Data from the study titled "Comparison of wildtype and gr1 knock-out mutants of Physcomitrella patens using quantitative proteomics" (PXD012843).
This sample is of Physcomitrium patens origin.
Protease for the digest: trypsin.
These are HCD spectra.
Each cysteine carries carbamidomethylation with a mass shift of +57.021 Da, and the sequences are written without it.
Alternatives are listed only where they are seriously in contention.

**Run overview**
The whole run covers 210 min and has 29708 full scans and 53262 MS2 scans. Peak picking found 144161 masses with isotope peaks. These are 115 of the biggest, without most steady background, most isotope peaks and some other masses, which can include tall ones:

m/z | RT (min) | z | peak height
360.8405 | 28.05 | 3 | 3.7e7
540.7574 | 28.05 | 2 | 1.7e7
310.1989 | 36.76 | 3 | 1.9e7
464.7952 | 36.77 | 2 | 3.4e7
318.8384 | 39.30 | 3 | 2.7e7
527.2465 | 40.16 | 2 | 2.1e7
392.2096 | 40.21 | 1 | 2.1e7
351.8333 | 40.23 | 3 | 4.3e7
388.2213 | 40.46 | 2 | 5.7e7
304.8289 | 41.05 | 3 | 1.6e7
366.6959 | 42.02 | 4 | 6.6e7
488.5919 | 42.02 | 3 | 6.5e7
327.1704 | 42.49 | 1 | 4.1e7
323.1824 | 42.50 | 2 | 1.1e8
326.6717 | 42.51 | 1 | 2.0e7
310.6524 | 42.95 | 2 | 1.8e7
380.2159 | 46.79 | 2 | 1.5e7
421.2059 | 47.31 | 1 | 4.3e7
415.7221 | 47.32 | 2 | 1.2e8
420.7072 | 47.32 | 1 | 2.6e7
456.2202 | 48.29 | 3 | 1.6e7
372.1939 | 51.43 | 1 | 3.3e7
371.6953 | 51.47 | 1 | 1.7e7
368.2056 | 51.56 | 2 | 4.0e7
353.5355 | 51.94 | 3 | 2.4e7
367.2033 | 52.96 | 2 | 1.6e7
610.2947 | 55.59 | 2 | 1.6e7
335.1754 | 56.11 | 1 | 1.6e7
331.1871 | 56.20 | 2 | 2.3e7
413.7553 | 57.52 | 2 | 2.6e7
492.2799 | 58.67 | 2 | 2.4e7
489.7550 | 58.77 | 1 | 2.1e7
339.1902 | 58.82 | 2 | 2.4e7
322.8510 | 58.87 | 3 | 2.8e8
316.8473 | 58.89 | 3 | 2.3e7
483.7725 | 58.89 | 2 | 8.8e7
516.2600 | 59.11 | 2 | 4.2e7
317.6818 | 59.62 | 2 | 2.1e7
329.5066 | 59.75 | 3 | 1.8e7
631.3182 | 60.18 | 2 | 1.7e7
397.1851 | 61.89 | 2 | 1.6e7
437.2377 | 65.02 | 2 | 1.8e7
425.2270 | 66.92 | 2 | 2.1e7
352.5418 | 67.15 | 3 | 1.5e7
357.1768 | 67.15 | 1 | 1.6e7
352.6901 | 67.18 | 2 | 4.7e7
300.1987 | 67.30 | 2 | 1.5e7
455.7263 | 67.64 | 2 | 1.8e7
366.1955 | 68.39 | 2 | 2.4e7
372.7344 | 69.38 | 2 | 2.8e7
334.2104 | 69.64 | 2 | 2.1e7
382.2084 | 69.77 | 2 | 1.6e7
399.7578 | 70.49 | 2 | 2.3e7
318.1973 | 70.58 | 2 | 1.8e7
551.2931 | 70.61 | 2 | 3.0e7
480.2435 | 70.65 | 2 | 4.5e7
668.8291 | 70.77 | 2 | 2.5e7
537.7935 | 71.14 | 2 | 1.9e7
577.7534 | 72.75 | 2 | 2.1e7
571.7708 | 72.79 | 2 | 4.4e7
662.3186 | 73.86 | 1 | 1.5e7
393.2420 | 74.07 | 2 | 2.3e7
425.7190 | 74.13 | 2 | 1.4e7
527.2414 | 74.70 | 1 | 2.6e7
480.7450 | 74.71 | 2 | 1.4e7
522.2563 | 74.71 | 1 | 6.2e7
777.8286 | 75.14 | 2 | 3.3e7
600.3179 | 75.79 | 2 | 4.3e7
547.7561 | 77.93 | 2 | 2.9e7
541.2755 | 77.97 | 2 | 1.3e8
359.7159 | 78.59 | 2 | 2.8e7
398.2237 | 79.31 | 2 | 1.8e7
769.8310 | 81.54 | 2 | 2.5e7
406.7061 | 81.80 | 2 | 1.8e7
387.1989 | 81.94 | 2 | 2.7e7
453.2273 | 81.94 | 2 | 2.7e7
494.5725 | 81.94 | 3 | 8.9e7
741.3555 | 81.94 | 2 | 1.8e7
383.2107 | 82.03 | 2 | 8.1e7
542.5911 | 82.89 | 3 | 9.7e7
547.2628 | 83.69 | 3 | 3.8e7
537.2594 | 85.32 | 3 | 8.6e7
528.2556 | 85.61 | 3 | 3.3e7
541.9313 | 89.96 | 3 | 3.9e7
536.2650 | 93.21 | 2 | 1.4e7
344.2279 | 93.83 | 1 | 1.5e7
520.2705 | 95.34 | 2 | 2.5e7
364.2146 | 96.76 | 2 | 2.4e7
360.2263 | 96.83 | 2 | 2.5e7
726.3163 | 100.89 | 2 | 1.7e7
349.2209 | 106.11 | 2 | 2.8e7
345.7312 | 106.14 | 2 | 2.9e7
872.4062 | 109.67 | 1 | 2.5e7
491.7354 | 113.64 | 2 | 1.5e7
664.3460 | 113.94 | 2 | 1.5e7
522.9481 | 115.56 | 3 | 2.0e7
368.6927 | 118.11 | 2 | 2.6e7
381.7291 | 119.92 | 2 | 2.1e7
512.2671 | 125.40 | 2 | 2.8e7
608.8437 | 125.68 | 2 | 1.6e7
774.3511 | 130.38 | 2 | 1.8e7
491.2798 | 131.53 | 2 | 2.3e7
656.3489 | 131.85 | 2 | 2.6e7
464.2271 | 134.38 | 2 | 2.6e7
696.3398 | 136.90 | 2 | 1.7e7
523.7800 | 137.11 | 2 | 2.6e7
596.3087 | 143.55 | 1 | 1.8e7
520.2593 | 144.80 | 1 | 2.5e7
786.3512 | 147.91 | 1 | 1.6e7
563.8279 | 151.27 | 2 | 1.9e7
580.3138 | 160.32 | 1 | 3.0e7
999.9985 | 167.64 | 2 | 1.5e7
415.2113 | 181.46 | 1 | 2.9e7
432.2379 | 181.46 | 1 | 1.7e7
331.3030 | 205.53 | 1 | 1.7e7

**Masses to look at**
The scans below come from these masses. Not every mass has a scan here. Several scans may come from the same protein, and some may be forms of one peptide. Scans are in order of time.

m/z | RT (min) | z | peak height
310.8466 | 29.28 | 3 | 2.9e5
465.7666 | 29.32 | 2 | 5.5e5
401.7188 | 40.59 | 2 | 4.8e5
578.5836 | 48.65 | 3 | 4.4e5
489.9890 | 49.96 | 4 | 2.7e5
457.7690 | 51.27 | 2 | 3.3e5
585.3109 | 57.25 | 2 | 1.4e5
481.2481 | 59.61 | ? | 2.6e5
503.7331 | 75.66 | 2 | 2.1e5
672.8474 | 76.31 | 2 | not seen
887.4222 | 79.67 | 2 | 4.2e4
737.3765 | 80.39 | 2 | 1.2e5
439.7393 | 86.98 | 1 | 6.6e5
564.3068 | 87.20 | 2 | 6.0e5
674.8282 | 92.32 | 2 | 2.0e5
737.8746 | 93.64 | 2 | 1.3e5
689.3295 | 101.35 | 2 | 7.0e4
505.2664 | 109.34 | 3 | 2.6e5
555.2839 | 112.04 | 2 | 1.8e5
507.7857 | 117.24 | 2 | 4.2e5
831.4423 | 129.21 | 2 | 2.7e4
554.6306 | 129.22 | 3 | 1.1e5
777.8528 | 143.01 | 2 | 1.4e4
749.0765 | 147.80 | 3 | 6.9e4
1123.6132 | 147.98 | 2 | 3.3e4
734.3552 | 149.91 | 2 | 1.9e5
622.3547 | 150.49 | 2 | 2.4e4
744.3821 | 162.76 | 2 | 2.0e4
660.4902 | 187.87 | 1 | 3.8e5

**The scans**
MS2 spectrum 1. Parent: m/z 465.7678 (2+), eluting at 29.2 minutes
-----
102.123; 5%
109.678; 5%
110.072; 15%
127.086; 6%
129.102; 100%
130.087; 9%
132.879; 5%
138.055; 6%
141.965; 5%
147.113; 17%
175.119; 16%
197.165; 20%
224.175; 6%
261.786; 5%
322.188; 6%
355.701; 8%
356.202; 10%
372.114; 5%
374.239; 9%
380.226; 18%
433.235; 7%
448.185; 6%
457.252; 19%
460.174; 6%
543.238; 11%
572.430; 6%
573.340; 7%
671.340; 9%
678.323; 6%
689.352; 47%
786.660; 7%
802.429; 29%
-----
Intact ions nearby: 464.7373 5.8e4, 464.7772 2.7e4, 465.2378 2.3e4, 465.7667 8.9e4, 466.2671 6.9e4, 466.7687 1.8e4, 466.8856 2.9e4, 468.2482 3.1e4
What each peak is:
y1-H2O: 129.10
y1-NH3: 130.09
y1: 147.11
b2-H2O: 224.18
y3: 374.24
precursor-NH3^2: 457.25
b6: 671.34
y6: 689.35
y7: 802.43
Top hit: KIAEDNLK, 0.99
Source protein: Importin N-terminal domain-containing protein (LOC112284502, A9TD66)

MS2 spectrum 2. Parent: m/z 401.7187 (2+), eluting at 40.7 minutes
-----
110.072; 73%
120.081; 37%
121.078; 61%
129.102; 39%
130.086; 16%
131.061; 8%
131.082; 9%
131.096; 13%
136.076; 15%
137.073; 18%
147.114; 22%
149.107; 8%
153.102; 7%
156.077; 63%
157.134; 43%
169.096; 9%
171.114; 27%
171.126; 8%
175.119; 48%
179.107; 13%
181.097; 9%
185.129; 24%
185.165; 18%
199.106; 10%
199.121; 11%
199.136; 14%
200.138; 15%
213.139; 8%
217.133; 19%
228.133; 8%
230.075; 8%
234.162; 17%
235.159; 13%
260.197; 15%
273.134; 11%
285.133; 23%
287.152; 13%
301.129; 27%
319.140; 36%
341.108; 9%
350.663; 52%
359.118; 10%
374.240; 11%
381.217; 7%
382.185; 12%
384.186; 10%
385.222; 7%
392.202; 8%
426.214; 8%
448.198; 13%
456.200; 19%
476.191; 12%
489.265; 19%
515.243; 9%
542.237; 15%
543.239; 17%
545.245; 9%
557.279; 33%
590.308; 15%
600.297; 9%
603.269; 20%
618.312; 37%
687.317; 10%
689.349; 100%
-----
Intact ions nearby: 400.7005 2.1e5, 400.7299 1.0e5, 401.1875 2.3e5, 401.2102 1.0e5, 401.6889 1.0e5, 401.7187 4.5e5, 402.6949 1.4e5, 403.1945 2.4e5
Relative to scan 1, this peptide measures about 128.10 Da lighter. Recurring here: that scan's y1, y3 and y6. Shifted by that mass: scan 1's b6 to 543.24 (b5 here).
What each peak is:
y1-H2O: 129.10
y1-NH3: 130.09
y1: 147.11
a2: 157.13
b2: 185.13
y2: 260.20
int. EDN-H2O: 341.11
int. EDN: 359.12
y3: 374.24
y4: 489.27
a5: 515.24
b5: 543.24
y5-H2O: 600.30
y5: 618.31
y6: 689.35
Top hit: IAEDNLK, 0.99
Source protein: Importin N-terminal domain-containing protein (LOC112284502, A9TD66)

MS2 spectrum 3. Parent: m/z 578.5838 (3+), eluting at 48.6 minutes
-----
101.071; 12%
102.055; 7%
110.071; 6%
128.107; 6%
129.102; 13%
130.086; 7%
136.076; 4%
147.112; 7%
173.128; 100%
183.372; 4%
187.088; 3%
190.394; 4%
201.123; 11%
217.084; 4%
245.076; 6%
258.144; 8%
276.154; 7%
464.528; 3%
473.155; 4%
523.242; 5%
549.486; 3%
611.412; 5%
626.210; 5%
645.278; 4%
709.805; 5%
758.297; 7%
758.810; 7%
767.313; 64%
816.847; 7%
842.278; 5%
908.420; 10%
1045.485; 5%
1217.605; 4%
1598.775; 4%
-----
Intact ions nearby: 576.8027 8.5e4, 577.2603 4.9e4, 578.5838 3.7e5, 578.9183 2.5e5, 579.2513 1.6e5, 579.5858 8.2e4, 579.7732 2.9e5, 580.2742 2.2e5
What each peak is:
imm. E: 102.06
imm. H: 110.07
y1-H2O: 129.10
y1-NH3: 130.09
y1: 147.11
a2: 173.13
b2: 201.12
int. SE: 217.08
int. DE: 245.08
y2-H2O: 258.14
y2: 276.15
y9^2: 523.24
y11^2: 645.28
y12^2: 709.81
y13^2: 767.31
y14^2: 816.85
y8: 908.42
y9: 1045.49
Top hit: TVDEDEHSEISSEEK, 0.99
Source protein: Uncharacterized protein (LOC112275049, A0A2K1IMV6)

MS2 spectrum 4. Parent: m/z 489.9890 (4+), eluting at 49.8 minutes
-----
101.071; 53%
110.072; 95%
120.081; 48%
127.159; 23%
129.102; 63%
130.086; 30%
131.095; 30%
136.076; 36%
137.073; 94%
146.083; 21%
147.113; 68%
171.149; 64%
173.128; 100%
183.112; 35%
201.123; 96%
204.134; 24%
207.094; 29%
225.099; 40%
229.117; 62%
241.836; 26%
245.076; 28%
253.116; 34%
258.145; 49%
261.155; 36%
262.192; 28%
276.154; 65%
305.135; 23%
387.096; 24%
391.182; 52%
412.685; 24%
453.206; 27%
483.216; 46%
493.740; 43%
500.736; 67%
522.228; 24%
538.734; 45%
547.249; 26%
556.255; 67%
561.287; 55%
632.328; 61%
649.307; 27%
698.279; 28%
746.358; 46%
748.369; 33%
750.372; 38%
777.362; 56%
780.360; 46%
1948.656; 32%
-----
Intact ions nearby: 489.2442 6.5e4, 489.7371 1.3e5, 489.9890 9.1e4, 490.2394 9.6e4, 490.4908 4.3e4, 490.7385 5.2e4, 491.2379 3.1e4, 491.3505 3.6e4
What each peak is:
imm. Q: 101.07
imm. H: 110.07
y1-H2O: 129.10
y1-NH3: 130.09
y1: 147.11
b2: 225.10
y2-H2O: 258.15
y2: 276.15
y3: 391.18
b4: 453.21
b9-H2O^2: 483.22
b10-H2O^2: 547.25
b10^2: 556.26
y5: 561.29
y6: 632.33
y7: 746.36
Top hit: HSEVKDEGTQVNAGIDEK selected as M+1, 0.99
Source protein: Uncharacterized protein (LOC112275049, A0A2K1IMV6)

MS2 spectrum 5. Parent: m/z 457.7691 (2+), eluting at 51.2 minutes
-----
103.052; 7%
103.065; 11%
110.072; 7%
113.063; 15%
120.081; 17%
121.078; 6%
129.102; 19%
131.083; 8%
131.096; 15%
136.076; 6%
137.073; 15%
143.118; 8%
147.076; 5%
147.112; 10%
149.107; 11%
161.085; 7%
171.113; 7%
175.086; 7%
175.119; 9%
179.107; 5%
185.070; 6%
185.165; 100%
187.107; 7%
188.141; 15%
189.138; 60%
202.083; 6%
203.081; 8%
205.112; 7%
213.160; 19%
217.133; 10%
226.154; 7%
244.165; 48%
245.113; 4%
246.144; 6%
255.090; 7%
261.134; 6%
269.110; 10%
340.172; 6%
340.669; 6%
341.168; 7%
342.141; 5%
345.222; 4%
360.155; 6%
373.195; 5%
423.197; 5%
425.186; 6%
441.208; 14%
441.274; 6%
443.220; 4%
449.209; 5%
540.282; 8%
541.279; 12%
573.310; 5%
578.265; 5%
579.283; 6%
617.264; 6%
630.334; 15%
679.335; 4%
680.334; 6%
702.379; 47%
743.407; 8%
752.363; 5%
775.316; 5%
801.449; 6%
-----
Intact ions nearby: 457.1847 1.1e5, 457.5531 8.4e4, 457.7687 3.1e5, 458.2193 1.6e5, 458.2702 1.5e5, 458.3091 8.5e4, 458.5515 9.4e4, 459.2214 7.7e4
What each peak is:
y1-H2O: 129.10
y1: 147.11
a2: 185.17
int. GSG: 202.08
b2: 213.16
y2-H2O: 226.15
y2: 244.17
y8: 702.38
y9: 801.45
Top hit: LVGSGSAVPK, 0.90
Source protein: Beta-ketoacyl-[acyl-carrier-protein] synthase III N-terminal domain-containing protein (LOC112288972, A0A7I4A6U4)

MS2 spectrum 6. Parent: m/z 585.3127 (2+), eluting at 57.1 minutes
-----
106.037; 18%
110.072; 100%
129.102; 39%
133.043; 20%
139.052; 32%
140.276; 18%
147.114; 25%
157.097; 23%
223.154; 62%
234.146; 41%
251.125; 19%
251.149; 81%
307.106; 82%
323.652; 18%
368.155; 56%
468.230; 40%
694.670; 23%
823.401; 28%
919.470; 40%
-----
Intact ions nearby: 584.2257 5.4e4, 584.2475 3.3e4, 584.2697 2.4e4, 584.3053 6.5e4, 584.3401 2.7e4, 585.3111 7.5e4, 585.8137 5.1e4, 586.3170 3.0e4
What each peak is:
imm. H: 110.07
y1-H2O: 129.10
y1: 147.11
a2: 223.15
y2: 234.15
b2: 251.15
b7: 823.40
y8: 919.47
Top hit: HLITNEDLSK, 0.85 / something unlisted, 0.15
Source protein: Beta-ketoacyl-[acyl-carrier-protein] synthase III N-terminal domain-containing protein (LOC112288972, A0A7I4A6U4)

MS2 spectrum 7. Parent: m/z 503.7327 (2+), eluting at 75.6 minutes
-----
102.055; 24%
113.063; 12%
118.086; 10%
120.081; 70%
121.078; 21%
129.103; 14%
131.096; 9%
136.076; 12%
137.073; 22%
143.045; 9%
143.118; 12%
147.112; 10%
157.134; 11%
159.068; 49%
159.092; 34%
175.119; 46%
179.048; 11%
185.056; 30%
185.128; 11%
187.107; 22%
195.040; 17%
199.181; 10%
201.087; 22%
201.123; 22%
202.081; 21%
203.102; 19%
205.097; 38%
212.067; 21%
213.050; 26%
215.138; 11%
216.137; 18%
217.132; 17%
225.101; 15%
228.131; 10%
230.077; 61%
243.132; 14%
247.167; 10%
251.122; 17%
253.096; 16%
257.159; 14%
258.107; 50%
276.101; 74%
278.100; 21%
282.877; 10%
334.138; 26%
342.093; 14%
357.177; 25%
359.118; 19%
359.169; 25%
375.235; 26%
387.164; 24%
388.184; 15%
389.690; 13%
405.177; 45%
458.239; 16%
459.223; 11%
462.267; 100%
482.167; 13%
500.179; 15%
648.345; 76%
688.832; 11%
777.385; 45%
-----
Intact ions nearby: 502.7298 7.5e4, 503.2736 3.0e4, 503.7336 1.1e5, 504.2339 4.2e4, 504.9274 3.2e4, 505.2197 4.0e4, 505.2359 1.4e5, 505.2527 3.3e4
What each peak is:
imm. E: 102.06
imm. W: 159.09
y1: 175.12
a2: 202.08
b2-H2O: 212.07
b2-NH3: 213.05
b2: 230.08
y2-NH3: 257.16
b3-NH3: 342.09
b3: 359.12
y3: 375.24
y4: 462.27
y5: 648.35
y6: 777.39
Top hit: DNEWSTVR, 0.99
Source protein: Uncharacterized protein (LOC112290493, A9TG04)

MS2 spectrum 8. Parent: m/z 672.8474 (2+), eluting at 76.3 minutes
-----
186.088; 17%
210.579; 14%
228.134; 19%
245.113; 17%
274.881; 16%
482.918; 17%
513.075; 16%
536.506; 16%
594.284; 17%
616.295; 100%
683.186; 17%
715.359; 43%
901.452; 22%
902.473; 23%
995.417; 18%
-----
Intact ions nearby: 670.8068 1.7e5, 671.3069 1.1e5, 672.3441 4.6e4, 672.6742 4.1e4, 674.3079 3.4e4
What each peak is:
int. NA: 186.09
int. IN: 228.13
y5: 616.30
y6: 715.36
y8: 901.45
Top hit: GSINASVVPENEK selected as M+1, 0.90
Source protein: Agenet domain-containing protein (LOC112273075, A0A7I4BYR5)

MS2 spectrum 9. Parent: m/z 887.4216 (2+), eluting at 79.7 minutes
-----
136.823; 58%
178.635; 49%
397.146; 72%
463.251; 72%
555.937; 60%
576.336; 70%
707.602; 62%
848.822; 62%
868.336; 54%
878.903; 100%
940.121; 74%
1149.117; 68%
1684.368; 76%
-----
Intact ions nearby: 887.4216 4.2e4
What each peak is:
b4: 397.15
y4: 463.25
y5: 576.34
b8: 868.34
Top hit: GSDHLDNETEVITNTK selected as M+1, 0.90
Source protein: Uncharacterized protein (LOC112275049, A0A2K1IMV6)

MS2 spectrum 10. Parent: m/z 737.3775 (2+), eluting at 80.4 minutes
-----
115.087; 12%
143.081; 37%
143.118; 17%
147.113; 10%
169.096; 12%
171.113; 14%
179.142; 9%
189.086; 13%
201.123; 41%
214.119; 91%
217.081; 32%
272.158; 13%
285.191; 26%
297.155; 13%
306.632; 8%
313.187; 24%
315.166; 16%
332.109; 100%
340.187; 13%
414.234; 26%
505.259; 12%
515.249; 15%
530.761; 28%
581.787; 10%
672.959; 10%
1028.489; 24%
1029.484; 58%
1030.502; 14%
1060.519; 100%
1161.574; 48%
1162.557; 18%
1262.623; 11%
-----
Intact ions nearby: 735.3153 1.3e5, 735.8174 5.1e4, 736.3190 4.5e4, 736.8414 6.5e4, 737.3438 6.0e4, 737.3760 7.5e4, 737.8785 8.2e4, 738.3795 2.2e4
What each peak is:
a2: 115.09
b2: 143.08
int. AV-CO: 143.12
y1: 147.11
int. AV: 171.11
int. ES-CO: 189.09
int. VT: 201.12
b3: 214.12
int. ES: 217.08
int. AVT: 272.16
a4: 285.19
b4: 313.19
int. PLE: 340.19
b5: 414.23
y5: 505.26
y10^2: 530.76
y10: 1060.52
Top hit: AAAVTPLESESAAEK, 0.90
Source protein: Uncharacterized protein (LOC112290493, A9TG04)

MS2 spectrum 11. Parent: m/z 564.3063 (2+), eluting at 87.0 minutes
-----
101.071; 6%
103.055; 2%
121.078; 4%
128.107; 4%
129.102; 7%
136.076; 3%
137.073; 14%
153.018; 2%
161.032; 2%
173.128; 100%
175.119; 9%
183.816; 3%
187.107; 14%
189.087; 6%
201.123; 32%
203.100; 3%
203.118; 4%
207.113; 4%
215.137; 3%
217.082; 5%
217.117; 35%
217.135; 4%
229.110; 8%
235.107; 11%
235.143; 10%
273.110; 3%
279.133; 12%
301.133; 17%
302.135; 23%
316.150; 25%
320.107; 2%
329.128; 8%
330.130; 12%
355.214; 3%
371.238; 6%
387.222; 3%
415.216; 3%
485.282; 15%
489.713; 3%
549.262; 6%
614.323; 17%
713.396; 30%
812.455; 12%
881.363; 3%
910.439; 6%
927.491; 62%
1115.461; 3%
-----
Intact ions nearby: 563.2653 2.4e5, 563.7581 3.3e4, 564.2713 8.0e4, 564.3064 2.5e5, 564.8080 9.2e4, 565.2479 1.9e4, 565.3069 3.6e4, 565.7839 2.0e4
What each peak is:
a2: 173.13
y1: 175.12
b2: 201.12
b3: 316.15
y3: 371.24
a4: 387.22
b4: 415.22
y4: 485.28
y5: 614.32
y6: 713.40
y7: 812.46
y8: 927.49
Top hit: TVDVVENPVR, 0.99
Source protein: Uncharacterized protein (LOC112275049, A0A2K1IMV6)

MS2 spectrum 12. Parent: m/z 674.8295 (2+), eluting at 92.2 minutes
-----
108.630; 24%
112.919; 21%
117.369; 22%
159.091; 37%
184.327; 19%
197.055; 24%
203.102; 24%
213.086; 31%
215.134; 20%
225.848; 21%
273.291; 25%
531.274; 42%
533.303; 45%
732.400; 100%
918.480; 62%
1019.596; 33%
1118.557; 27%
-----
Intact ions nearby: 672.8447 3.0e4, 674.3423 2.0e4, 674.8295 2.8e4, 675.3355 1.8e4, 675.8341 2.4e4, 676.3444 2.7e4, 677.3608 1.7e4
What each peak is:
imm. W: 159.09
a2: 203.10
b2-H2O: 213.09
y5: 533.30
y7: 732.40
y8: 918.48
y10: 1118.56
Top hit: ETAEWAQGTISR, 0.90
Source protein: Importin N-terminal domain-containing protein (LOC112284502, A9TD66)

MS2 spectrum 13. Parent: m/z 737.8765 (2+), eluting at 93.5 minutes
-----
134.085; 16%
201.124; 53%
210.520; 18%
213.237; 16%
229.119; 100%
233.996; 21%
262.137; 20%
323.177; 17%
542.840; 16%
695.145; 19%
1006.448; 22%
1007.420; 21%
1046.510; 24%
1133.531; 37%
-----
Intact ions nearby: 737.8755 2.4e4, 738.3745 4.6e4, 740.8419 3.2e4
What each peak is:
a2: 201.12
b2: 229.12
y2: 262.14
y9: 1046.51
y10: 1133.53
Top hit: VEISSAEQQLQDK, 0.90
Source protein: Uncharacterized protein (LOC112290493, A9TG04)

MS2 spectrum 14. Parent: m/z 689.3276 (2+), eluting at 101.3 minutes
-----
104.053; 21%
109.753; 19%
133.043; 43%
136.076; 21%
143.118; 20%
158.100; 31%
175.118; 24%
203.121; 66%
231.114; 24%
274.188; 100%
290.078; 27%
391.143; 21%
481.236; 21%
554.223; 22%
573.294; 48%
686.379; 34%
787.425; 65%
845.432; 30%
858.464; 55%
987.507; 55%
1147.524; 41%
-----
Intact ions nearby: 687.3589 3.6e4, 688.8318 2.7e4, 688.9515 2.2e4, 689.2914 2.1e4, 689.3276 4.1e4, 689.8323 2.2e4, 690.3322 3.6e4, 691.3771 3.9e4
What each peak is:
imm. M: 104.05
imm. C(cam): 133.04
y1: 175.12
a2: 203.12
b2: 231.11
y2: 274.19
int. CE: 290.08
b3: 391.14
y5: 573.29
y6: 686.38
y7: 787.43
y8: 858.46
y9: 987.51
y10: 1147.52
Top hit: MVCEATLSPDVR, 0.99
Source protein: a variant or close relative of Importin N-terminal domain-containing protein (LOC112284502, A9TD66)

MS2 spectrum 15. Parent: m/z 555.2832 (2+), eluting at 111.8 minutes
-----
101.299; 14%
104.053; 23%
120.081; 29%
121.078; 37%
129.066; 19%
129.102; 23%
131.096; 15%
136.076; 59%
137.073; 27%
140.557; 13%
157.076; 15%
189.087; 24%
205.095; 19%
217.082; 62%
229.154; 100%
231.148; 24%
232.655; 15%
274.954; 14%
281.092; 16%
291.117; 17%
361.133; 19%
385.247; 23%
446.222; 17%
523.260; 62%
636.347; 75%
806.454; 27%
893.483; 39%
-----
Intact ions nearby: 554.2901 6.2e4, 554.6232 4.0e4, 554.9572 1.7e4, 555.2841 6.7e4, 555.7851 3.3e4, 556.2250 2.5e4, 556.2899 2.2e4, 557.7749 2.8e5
What each peak is:
imm. F: 120.08
a2: 189.09
b2: 217.08
b4: 361.13
y4: 523.26
y5: 636.35
y7: 806.45
y8: 893.48
Top hit: TDSGLISFNR, 0.99
Source protein: non-specific serine/threonine protein kinase (LOC112278003, A0A2K1IBV3)

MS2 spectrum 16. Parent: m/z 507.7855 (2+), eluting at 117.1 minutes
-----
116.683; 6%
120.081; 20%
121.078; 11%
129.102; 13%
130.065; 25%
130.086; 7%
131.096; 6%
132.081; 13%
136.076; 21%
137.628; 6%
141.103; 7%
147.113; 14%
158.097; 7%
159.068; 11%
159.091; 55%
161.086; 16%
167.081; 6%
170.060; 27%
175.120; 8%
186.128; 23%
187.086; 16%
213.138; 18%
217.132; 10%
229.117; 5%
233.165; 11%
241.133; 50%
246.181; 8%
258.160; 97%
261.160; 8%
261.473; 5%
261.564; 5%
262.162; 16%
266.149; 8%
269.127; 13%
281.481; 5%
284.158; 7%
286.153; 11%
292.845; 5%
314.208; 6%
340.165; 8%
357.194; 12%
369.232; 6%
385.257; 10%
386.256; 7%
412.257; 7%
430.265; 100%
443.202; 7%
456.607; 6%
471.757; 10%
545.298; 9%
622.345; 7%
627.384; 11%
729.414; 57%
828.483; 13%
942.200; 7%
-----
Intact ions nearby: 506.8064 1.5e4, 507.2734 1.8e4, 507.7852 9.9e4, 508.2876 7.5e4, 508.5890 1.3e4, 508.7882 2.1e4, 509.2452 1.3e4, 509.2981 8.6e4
What each peak is:
y1-H2O: 129.10
y1-NH3: 130.09
y1: 147.11
imm. W: 159.09
int. LD: 229.12
y2: 246.18
a2: 258.16
int. PSV-H2O: 266.15
int. PSV: 284.16
b2: 286.15
b3: 357.19
y4-H2O: 412.26
y4: 430.27
y5: 545.30
y7: 729.41
y8: 828.48
Top hit: WVALDPSVK, 0.99
Source protein: Importin N-terminal domain-containing protein (LOC112284502, A9TD66)

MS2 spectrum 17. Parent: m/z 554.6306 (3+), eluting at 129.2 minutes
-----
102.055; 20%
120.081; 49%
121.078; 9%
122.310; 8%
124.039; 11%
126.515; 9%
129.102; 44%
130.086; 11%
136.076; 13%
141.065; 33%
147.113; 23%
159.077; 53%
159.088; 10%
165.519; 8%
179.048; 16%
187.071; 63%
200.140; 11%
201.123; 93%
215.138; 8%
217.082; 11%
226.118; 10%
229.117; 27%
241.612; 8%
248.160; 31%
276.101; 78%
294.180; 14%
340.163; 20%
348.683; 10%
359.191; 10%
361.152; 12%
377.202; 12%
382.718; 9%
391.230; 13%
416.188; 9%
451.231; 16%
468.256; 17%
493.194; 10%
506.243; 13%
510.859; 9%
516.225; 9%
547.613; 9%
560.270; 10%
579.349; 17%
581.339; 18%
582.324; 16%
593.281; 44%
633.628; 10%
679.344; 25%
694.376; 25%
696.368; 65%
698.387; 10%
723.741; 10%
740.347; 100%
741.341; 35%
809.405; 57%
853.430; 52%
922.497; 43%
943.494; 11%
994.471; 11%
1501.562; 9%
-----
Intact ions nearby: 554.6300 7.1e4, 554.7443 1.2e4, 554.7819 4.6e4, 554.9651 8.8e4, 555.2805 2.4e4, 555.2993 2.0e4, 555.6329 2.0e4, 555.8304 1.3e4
What each peak is:
imm. E: 102.06
imm. F: 120.08
y1-H2O: 129.10
y1-NH3: 130.09
y1: 147.11
a2: 201.12
int. SE: 217.08
int. PQ: 226.12
b2: 229.12
y2: 248.16
int. PQN: 340.16
b6^2: 348.68
y3-H2O: 359.19
y3: 377.20
int. KPQN: 468.26
int. FSEE: 493.19
y4: 506.24
b5: 582.32
y5: 593.28
b6-NH3: 679.34
b6: 696.37
y6: 740.35
y7: 853.43
Top hit: DIKPQNIIFSEETK, 0.99
Source protein: non-specific serine/threonine protein kinase (LOC112278003, A0A2K1IBV3)

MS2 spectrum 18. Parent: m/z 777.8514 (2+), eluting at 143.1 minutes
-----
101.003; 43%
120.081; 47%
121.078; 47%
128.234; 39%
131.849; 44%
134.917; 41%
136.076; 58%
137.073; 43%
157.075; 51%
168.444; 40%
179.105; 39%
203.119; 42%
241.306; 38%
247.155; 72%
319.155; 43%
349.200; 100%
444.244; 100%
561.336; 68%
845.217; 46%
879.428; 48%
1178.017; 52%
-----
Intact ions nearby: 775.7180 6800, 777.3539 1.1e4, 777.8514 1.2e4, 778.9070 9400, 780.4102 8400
What each peak is: -
Top hit: unassigned

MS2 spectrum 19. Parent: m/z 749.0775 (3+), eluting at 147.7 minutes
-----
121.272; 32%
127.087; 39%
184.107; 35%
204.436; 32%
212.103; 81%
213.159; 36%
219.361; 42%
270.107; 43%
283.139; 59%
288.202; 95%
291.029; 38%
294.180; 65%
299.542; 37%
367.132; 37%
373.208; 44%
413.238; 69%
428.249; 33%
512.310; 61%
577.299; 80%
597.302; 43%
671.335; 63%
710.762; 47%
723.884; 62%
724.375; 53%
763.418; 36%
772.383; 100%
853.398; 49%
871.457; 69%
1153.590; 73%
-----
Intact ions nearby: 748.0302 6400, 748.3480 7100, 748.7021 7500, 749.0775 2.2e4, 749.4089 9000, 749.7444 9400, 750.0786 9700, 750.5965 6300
What each peak is:
int. PN-CO: 184.11
int. PN: 212.10
b2: 213.16
int. PNA: 283.14
int. PPV: 294.18
y3: 373.21
b4: 413.24
b5: 512.31
y11^2: 577.30
y6: 671.34
y14^2: 723.88
y7: 772.38
y8: 871.46
y11: 1153.59
Top hit: VLEAVLSSPPVPNAVTPSNPEK, 0.90
Source protein: Uncharacterized protein (LOC112275049, A0A2K1IMV6)

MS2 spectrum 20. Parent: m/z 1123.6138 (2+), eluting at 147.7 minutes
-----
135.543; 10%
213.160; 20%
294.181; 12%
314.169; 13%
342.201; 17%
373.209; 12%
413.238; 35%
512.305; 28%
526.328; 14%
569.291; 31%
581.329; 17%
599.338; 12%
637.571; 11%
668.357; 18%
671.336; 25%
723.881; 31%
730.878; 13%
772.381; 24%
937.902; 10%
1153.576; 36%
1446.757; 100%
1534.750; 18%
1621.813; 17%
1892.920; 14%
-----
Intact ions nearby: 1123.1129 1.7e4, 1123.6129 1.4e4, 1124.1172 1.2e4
What each peak is:
b2: 213.16
int. PPV: 294.18
int. LEA: 314.17
b3: 342.20
y3: 373.21
b4: 413.24
b5: 512.31
y6: 671.34
y14^2: 723.88
y7: 772.38
y11: 1153.58
y14: 1446.76
Top hit: VLEAVLSSPPVPNAVTPSNPEK selected as M+1, 0.85 / something unlisted, 0.15
Source protein: Uncharacterized protein (LOC112275049, A0A2K1IMV6)

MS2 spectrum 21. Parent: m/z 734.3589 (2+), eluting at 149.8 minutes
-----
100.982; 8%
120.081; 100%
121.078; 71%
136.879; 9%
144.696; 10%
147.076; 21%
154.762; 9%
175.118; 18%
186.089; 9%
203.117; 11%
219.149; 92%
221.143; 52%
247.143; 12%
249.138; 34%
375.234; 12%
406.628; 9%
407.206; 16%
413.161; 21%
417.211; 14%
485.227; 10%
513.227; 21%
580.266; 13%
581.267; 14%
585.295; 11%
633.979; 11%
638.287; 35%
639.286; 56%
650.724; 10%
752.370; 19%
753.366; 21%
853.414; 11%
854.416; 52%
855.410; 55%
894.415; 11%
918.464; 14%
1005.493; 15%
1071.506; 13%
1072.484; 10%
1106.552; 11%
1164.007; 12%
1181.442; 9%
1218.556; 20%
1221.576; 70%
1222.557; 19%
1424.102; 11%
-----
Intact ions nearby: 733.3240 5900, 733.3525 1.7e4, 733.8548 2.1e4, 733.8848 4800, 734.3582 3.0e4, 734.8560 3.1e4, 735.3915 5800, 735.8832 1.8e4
What each peak is:
imm. F: 120.08
y1: 175.12
a2: 219.15
b2: 247.14
y3: 375.23
y7: 918.46
y8: 1005.49
y9: 1106.55
y10: 1221.58
Top hit: FVDTSDEWISLR, 0.99
Source protein: a variant or close relative of Beta-ketoacyl-[acyl-carrier-protein] synthase III N-terminal domain-containing protein (LOC112288972, A0A7I4A6U4)

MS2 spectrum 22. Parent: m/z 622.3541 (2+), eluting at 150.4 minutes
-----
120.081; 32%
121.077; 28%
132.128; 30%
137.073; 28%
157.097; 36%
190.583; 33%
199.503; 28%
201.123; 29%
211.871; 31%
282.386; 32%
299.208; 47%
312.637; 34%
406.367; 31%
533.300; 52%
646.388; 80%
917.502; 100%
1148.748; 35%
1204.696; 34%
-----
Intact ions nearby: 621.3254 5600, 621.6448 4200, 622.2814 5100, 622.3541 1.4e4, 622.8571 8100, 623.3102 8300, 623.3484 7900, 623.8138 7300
What each peak is:
b2: 157.10
y5: 533.30
y6: 646.39
y9: 917.50
Top hit: VGGLGDVLTGLSR, 0.90
Source protein: starch synthase (LOC112284587, A0A2K1KCM7)

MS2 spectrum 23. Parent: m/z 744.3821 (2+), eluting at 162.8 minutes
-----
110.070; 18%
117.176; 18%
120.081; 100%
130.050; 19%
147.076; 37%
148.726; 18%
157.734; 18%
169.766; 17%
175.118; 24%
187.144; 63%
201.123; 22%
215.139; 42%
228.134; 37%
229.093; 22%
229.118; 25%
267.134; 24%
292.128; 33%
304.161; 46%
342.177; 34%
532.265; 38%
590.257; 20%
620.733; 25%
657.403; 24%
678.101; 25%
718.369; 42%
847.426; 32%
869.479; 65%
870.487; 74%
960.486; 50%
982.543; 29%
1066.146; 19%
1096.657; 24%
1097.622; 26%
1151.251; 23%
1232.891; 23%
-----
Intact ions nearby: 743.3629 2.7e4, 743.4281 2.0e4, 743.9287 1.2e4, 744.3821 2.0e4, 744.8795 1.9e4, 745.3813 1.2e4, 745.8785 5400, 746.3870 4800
What each peak is:
y1: 175.12
b2: 228.13
y2: 304.16
b3: 342.18
y4: 532.27
y6: 718.37
y7: 847.43
y8: 960.49
Top hit: INNWLESVIDER, 0.99
Source protein: CobW C-terminal domain-containing protein (LOC112288554, A0A2K1JVV9)

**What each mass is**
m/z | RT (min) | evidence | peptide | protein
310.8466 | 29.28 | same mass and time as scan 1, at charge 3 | KIAEDNLK | Importin N-terminal domain-containing protein (A9TD66)
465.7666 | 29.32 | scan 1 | KIAEDNLK | Importin N-terminal domain-containing protein (A9TD66)
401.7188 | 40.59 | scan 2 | IAEDNLK | Importin N-terminal domain-containing protein (A9TD66)
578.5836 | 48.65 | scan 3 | TVDEDEHSEISSEEK | Uncharacterized protein (A0A2K1IMV6)
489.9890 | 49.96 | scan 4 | HSEVKDEGTQVNAGIDEK selected as M+1 | Uncharacterized protein (A0A2K1IMV6)
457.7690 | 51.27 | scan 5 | LVGSGSAVPK | Beta-ketoacyl-[acyl-carrier-protein] synthase III N-terminal domain-containing protein (A0A7I4A6U4)
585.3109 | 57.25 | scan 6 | HLITNEDLSK | Beta-ketoacyl-[acyl-carrier-protein] synthase III N-terminal domain-containing protein (A0A7I4A6U4)
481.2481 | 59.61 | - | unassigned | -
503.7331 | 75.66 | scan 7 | DNEWSTVR | Uncharacterized protein (A9TG04)
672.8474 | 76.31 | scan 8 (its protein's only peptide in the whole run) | GSINASVVPENEK selected as M+1 | Agenet domain-containing protein (A0A7I4BYR5) (rests on one peptide)
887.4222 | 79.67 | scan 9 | GSDHLDNETEVITNTK selected as M+1 | Uncharacterized protein (A0A2K1IMV6)
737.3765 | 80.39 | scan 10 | AAAVTPLESESAAEK | Uncharacterized protein (A9TG04)
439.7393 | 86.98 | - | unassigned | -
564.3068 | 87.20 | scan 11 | TVDVVENPVR | Uncharacterized protein (A0A2K1IMV6)
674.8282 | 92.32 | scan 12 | ETAEWAQGTISR | Importin N-terminal domain-containing protein (A9TD66)
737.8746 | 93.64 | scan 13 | VEISSAEQQLQDK | Uncharacterized protein (A9TG04)
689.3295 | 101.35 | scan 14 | MVCEATLSPDVR | a variant or close relative of Importin N-terminal domain-containing protein (A9TD66)
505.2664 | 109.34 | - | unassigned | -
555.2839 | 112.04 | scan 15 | TDSGLISFNR | non-specific serine/threonine protein kinase (A0A2K1IBV3)
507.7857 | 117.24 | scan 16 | WVALDPSVK | Importin N-terminal domain-containing protein (A9TD66)
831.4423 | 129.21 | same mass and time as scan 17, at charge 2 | DIKPQNIIFSEETK | non-specific serine/threonine protein kinase (A0A2K1IBV3)
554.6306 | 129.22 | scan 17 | DIKPQNIIFSEETK | non-specific serine/threonine protein kinase (A0A2K1IBV3)
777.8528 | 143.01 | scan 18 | unassigned | -
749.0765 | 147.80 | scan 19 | VLEAVLSSPPVPNAVTPSNPEK | Uncharacterized protein (A0A2K1IMV6)
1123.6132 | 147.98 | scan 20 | VLEAVLSSPPVPNAVTPSNPEK selected as M+1 | Uncharacterized protein (A0A2K1IMV6)
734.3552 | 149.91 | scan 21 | FVDTSDEWISLR | a variant or close relative of Beta-ketoacyl-[acyl-carrier-protein] synthase III N-terminal domain-containing protein (A0A7I4A6U4)
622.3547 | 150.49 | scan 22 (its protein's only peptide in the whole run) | VGGLGDVLTGLSR | starch synthase (A0A2K1KCM7) (rests on one peptide)
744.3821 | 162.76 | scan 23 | INNWLESVIDER | CobW C-terminal domain-containing protein (A0A2K1JVV9)
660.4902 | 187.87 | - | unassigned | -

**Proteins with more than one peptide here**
- Scans 1, 2, 12, 14 and 16: 5 peptides of Importin N-terminal domain-containing protein (LOC112284502, A9TD66) or of its close relatives.
- Scans 3, 4, 9, 11, 19 and 20: 5 peptides of Uncharacterized protein (LOC112275049, A0A2K1IMV6). These scans cover residues 99-120, 161-186, 351-365 and 393-410 of its 446 residues.
- Scans 5, 6 and 21: 3 peptides of Beta-ketoacyl-[acyl-carrier-protein] synthase III N-terminal domain-containing protein (LOC112288972, A0A7I4A6U4) or of its close relatives.
- Scans 7, 10 and 13: 3 peptides of Uncharacterized protein (LOC112290493, A9TG04). These scans cover residues 136-148, 408-415 and 580-594 of its 709 residues.
- Scans 15 and 17: 2 peptides of non-specific serine/threonine protein kinase (LOC112278003, A0A2K1IBV3). These scans cover residues 311-324 and 410-419 of its 593 residues.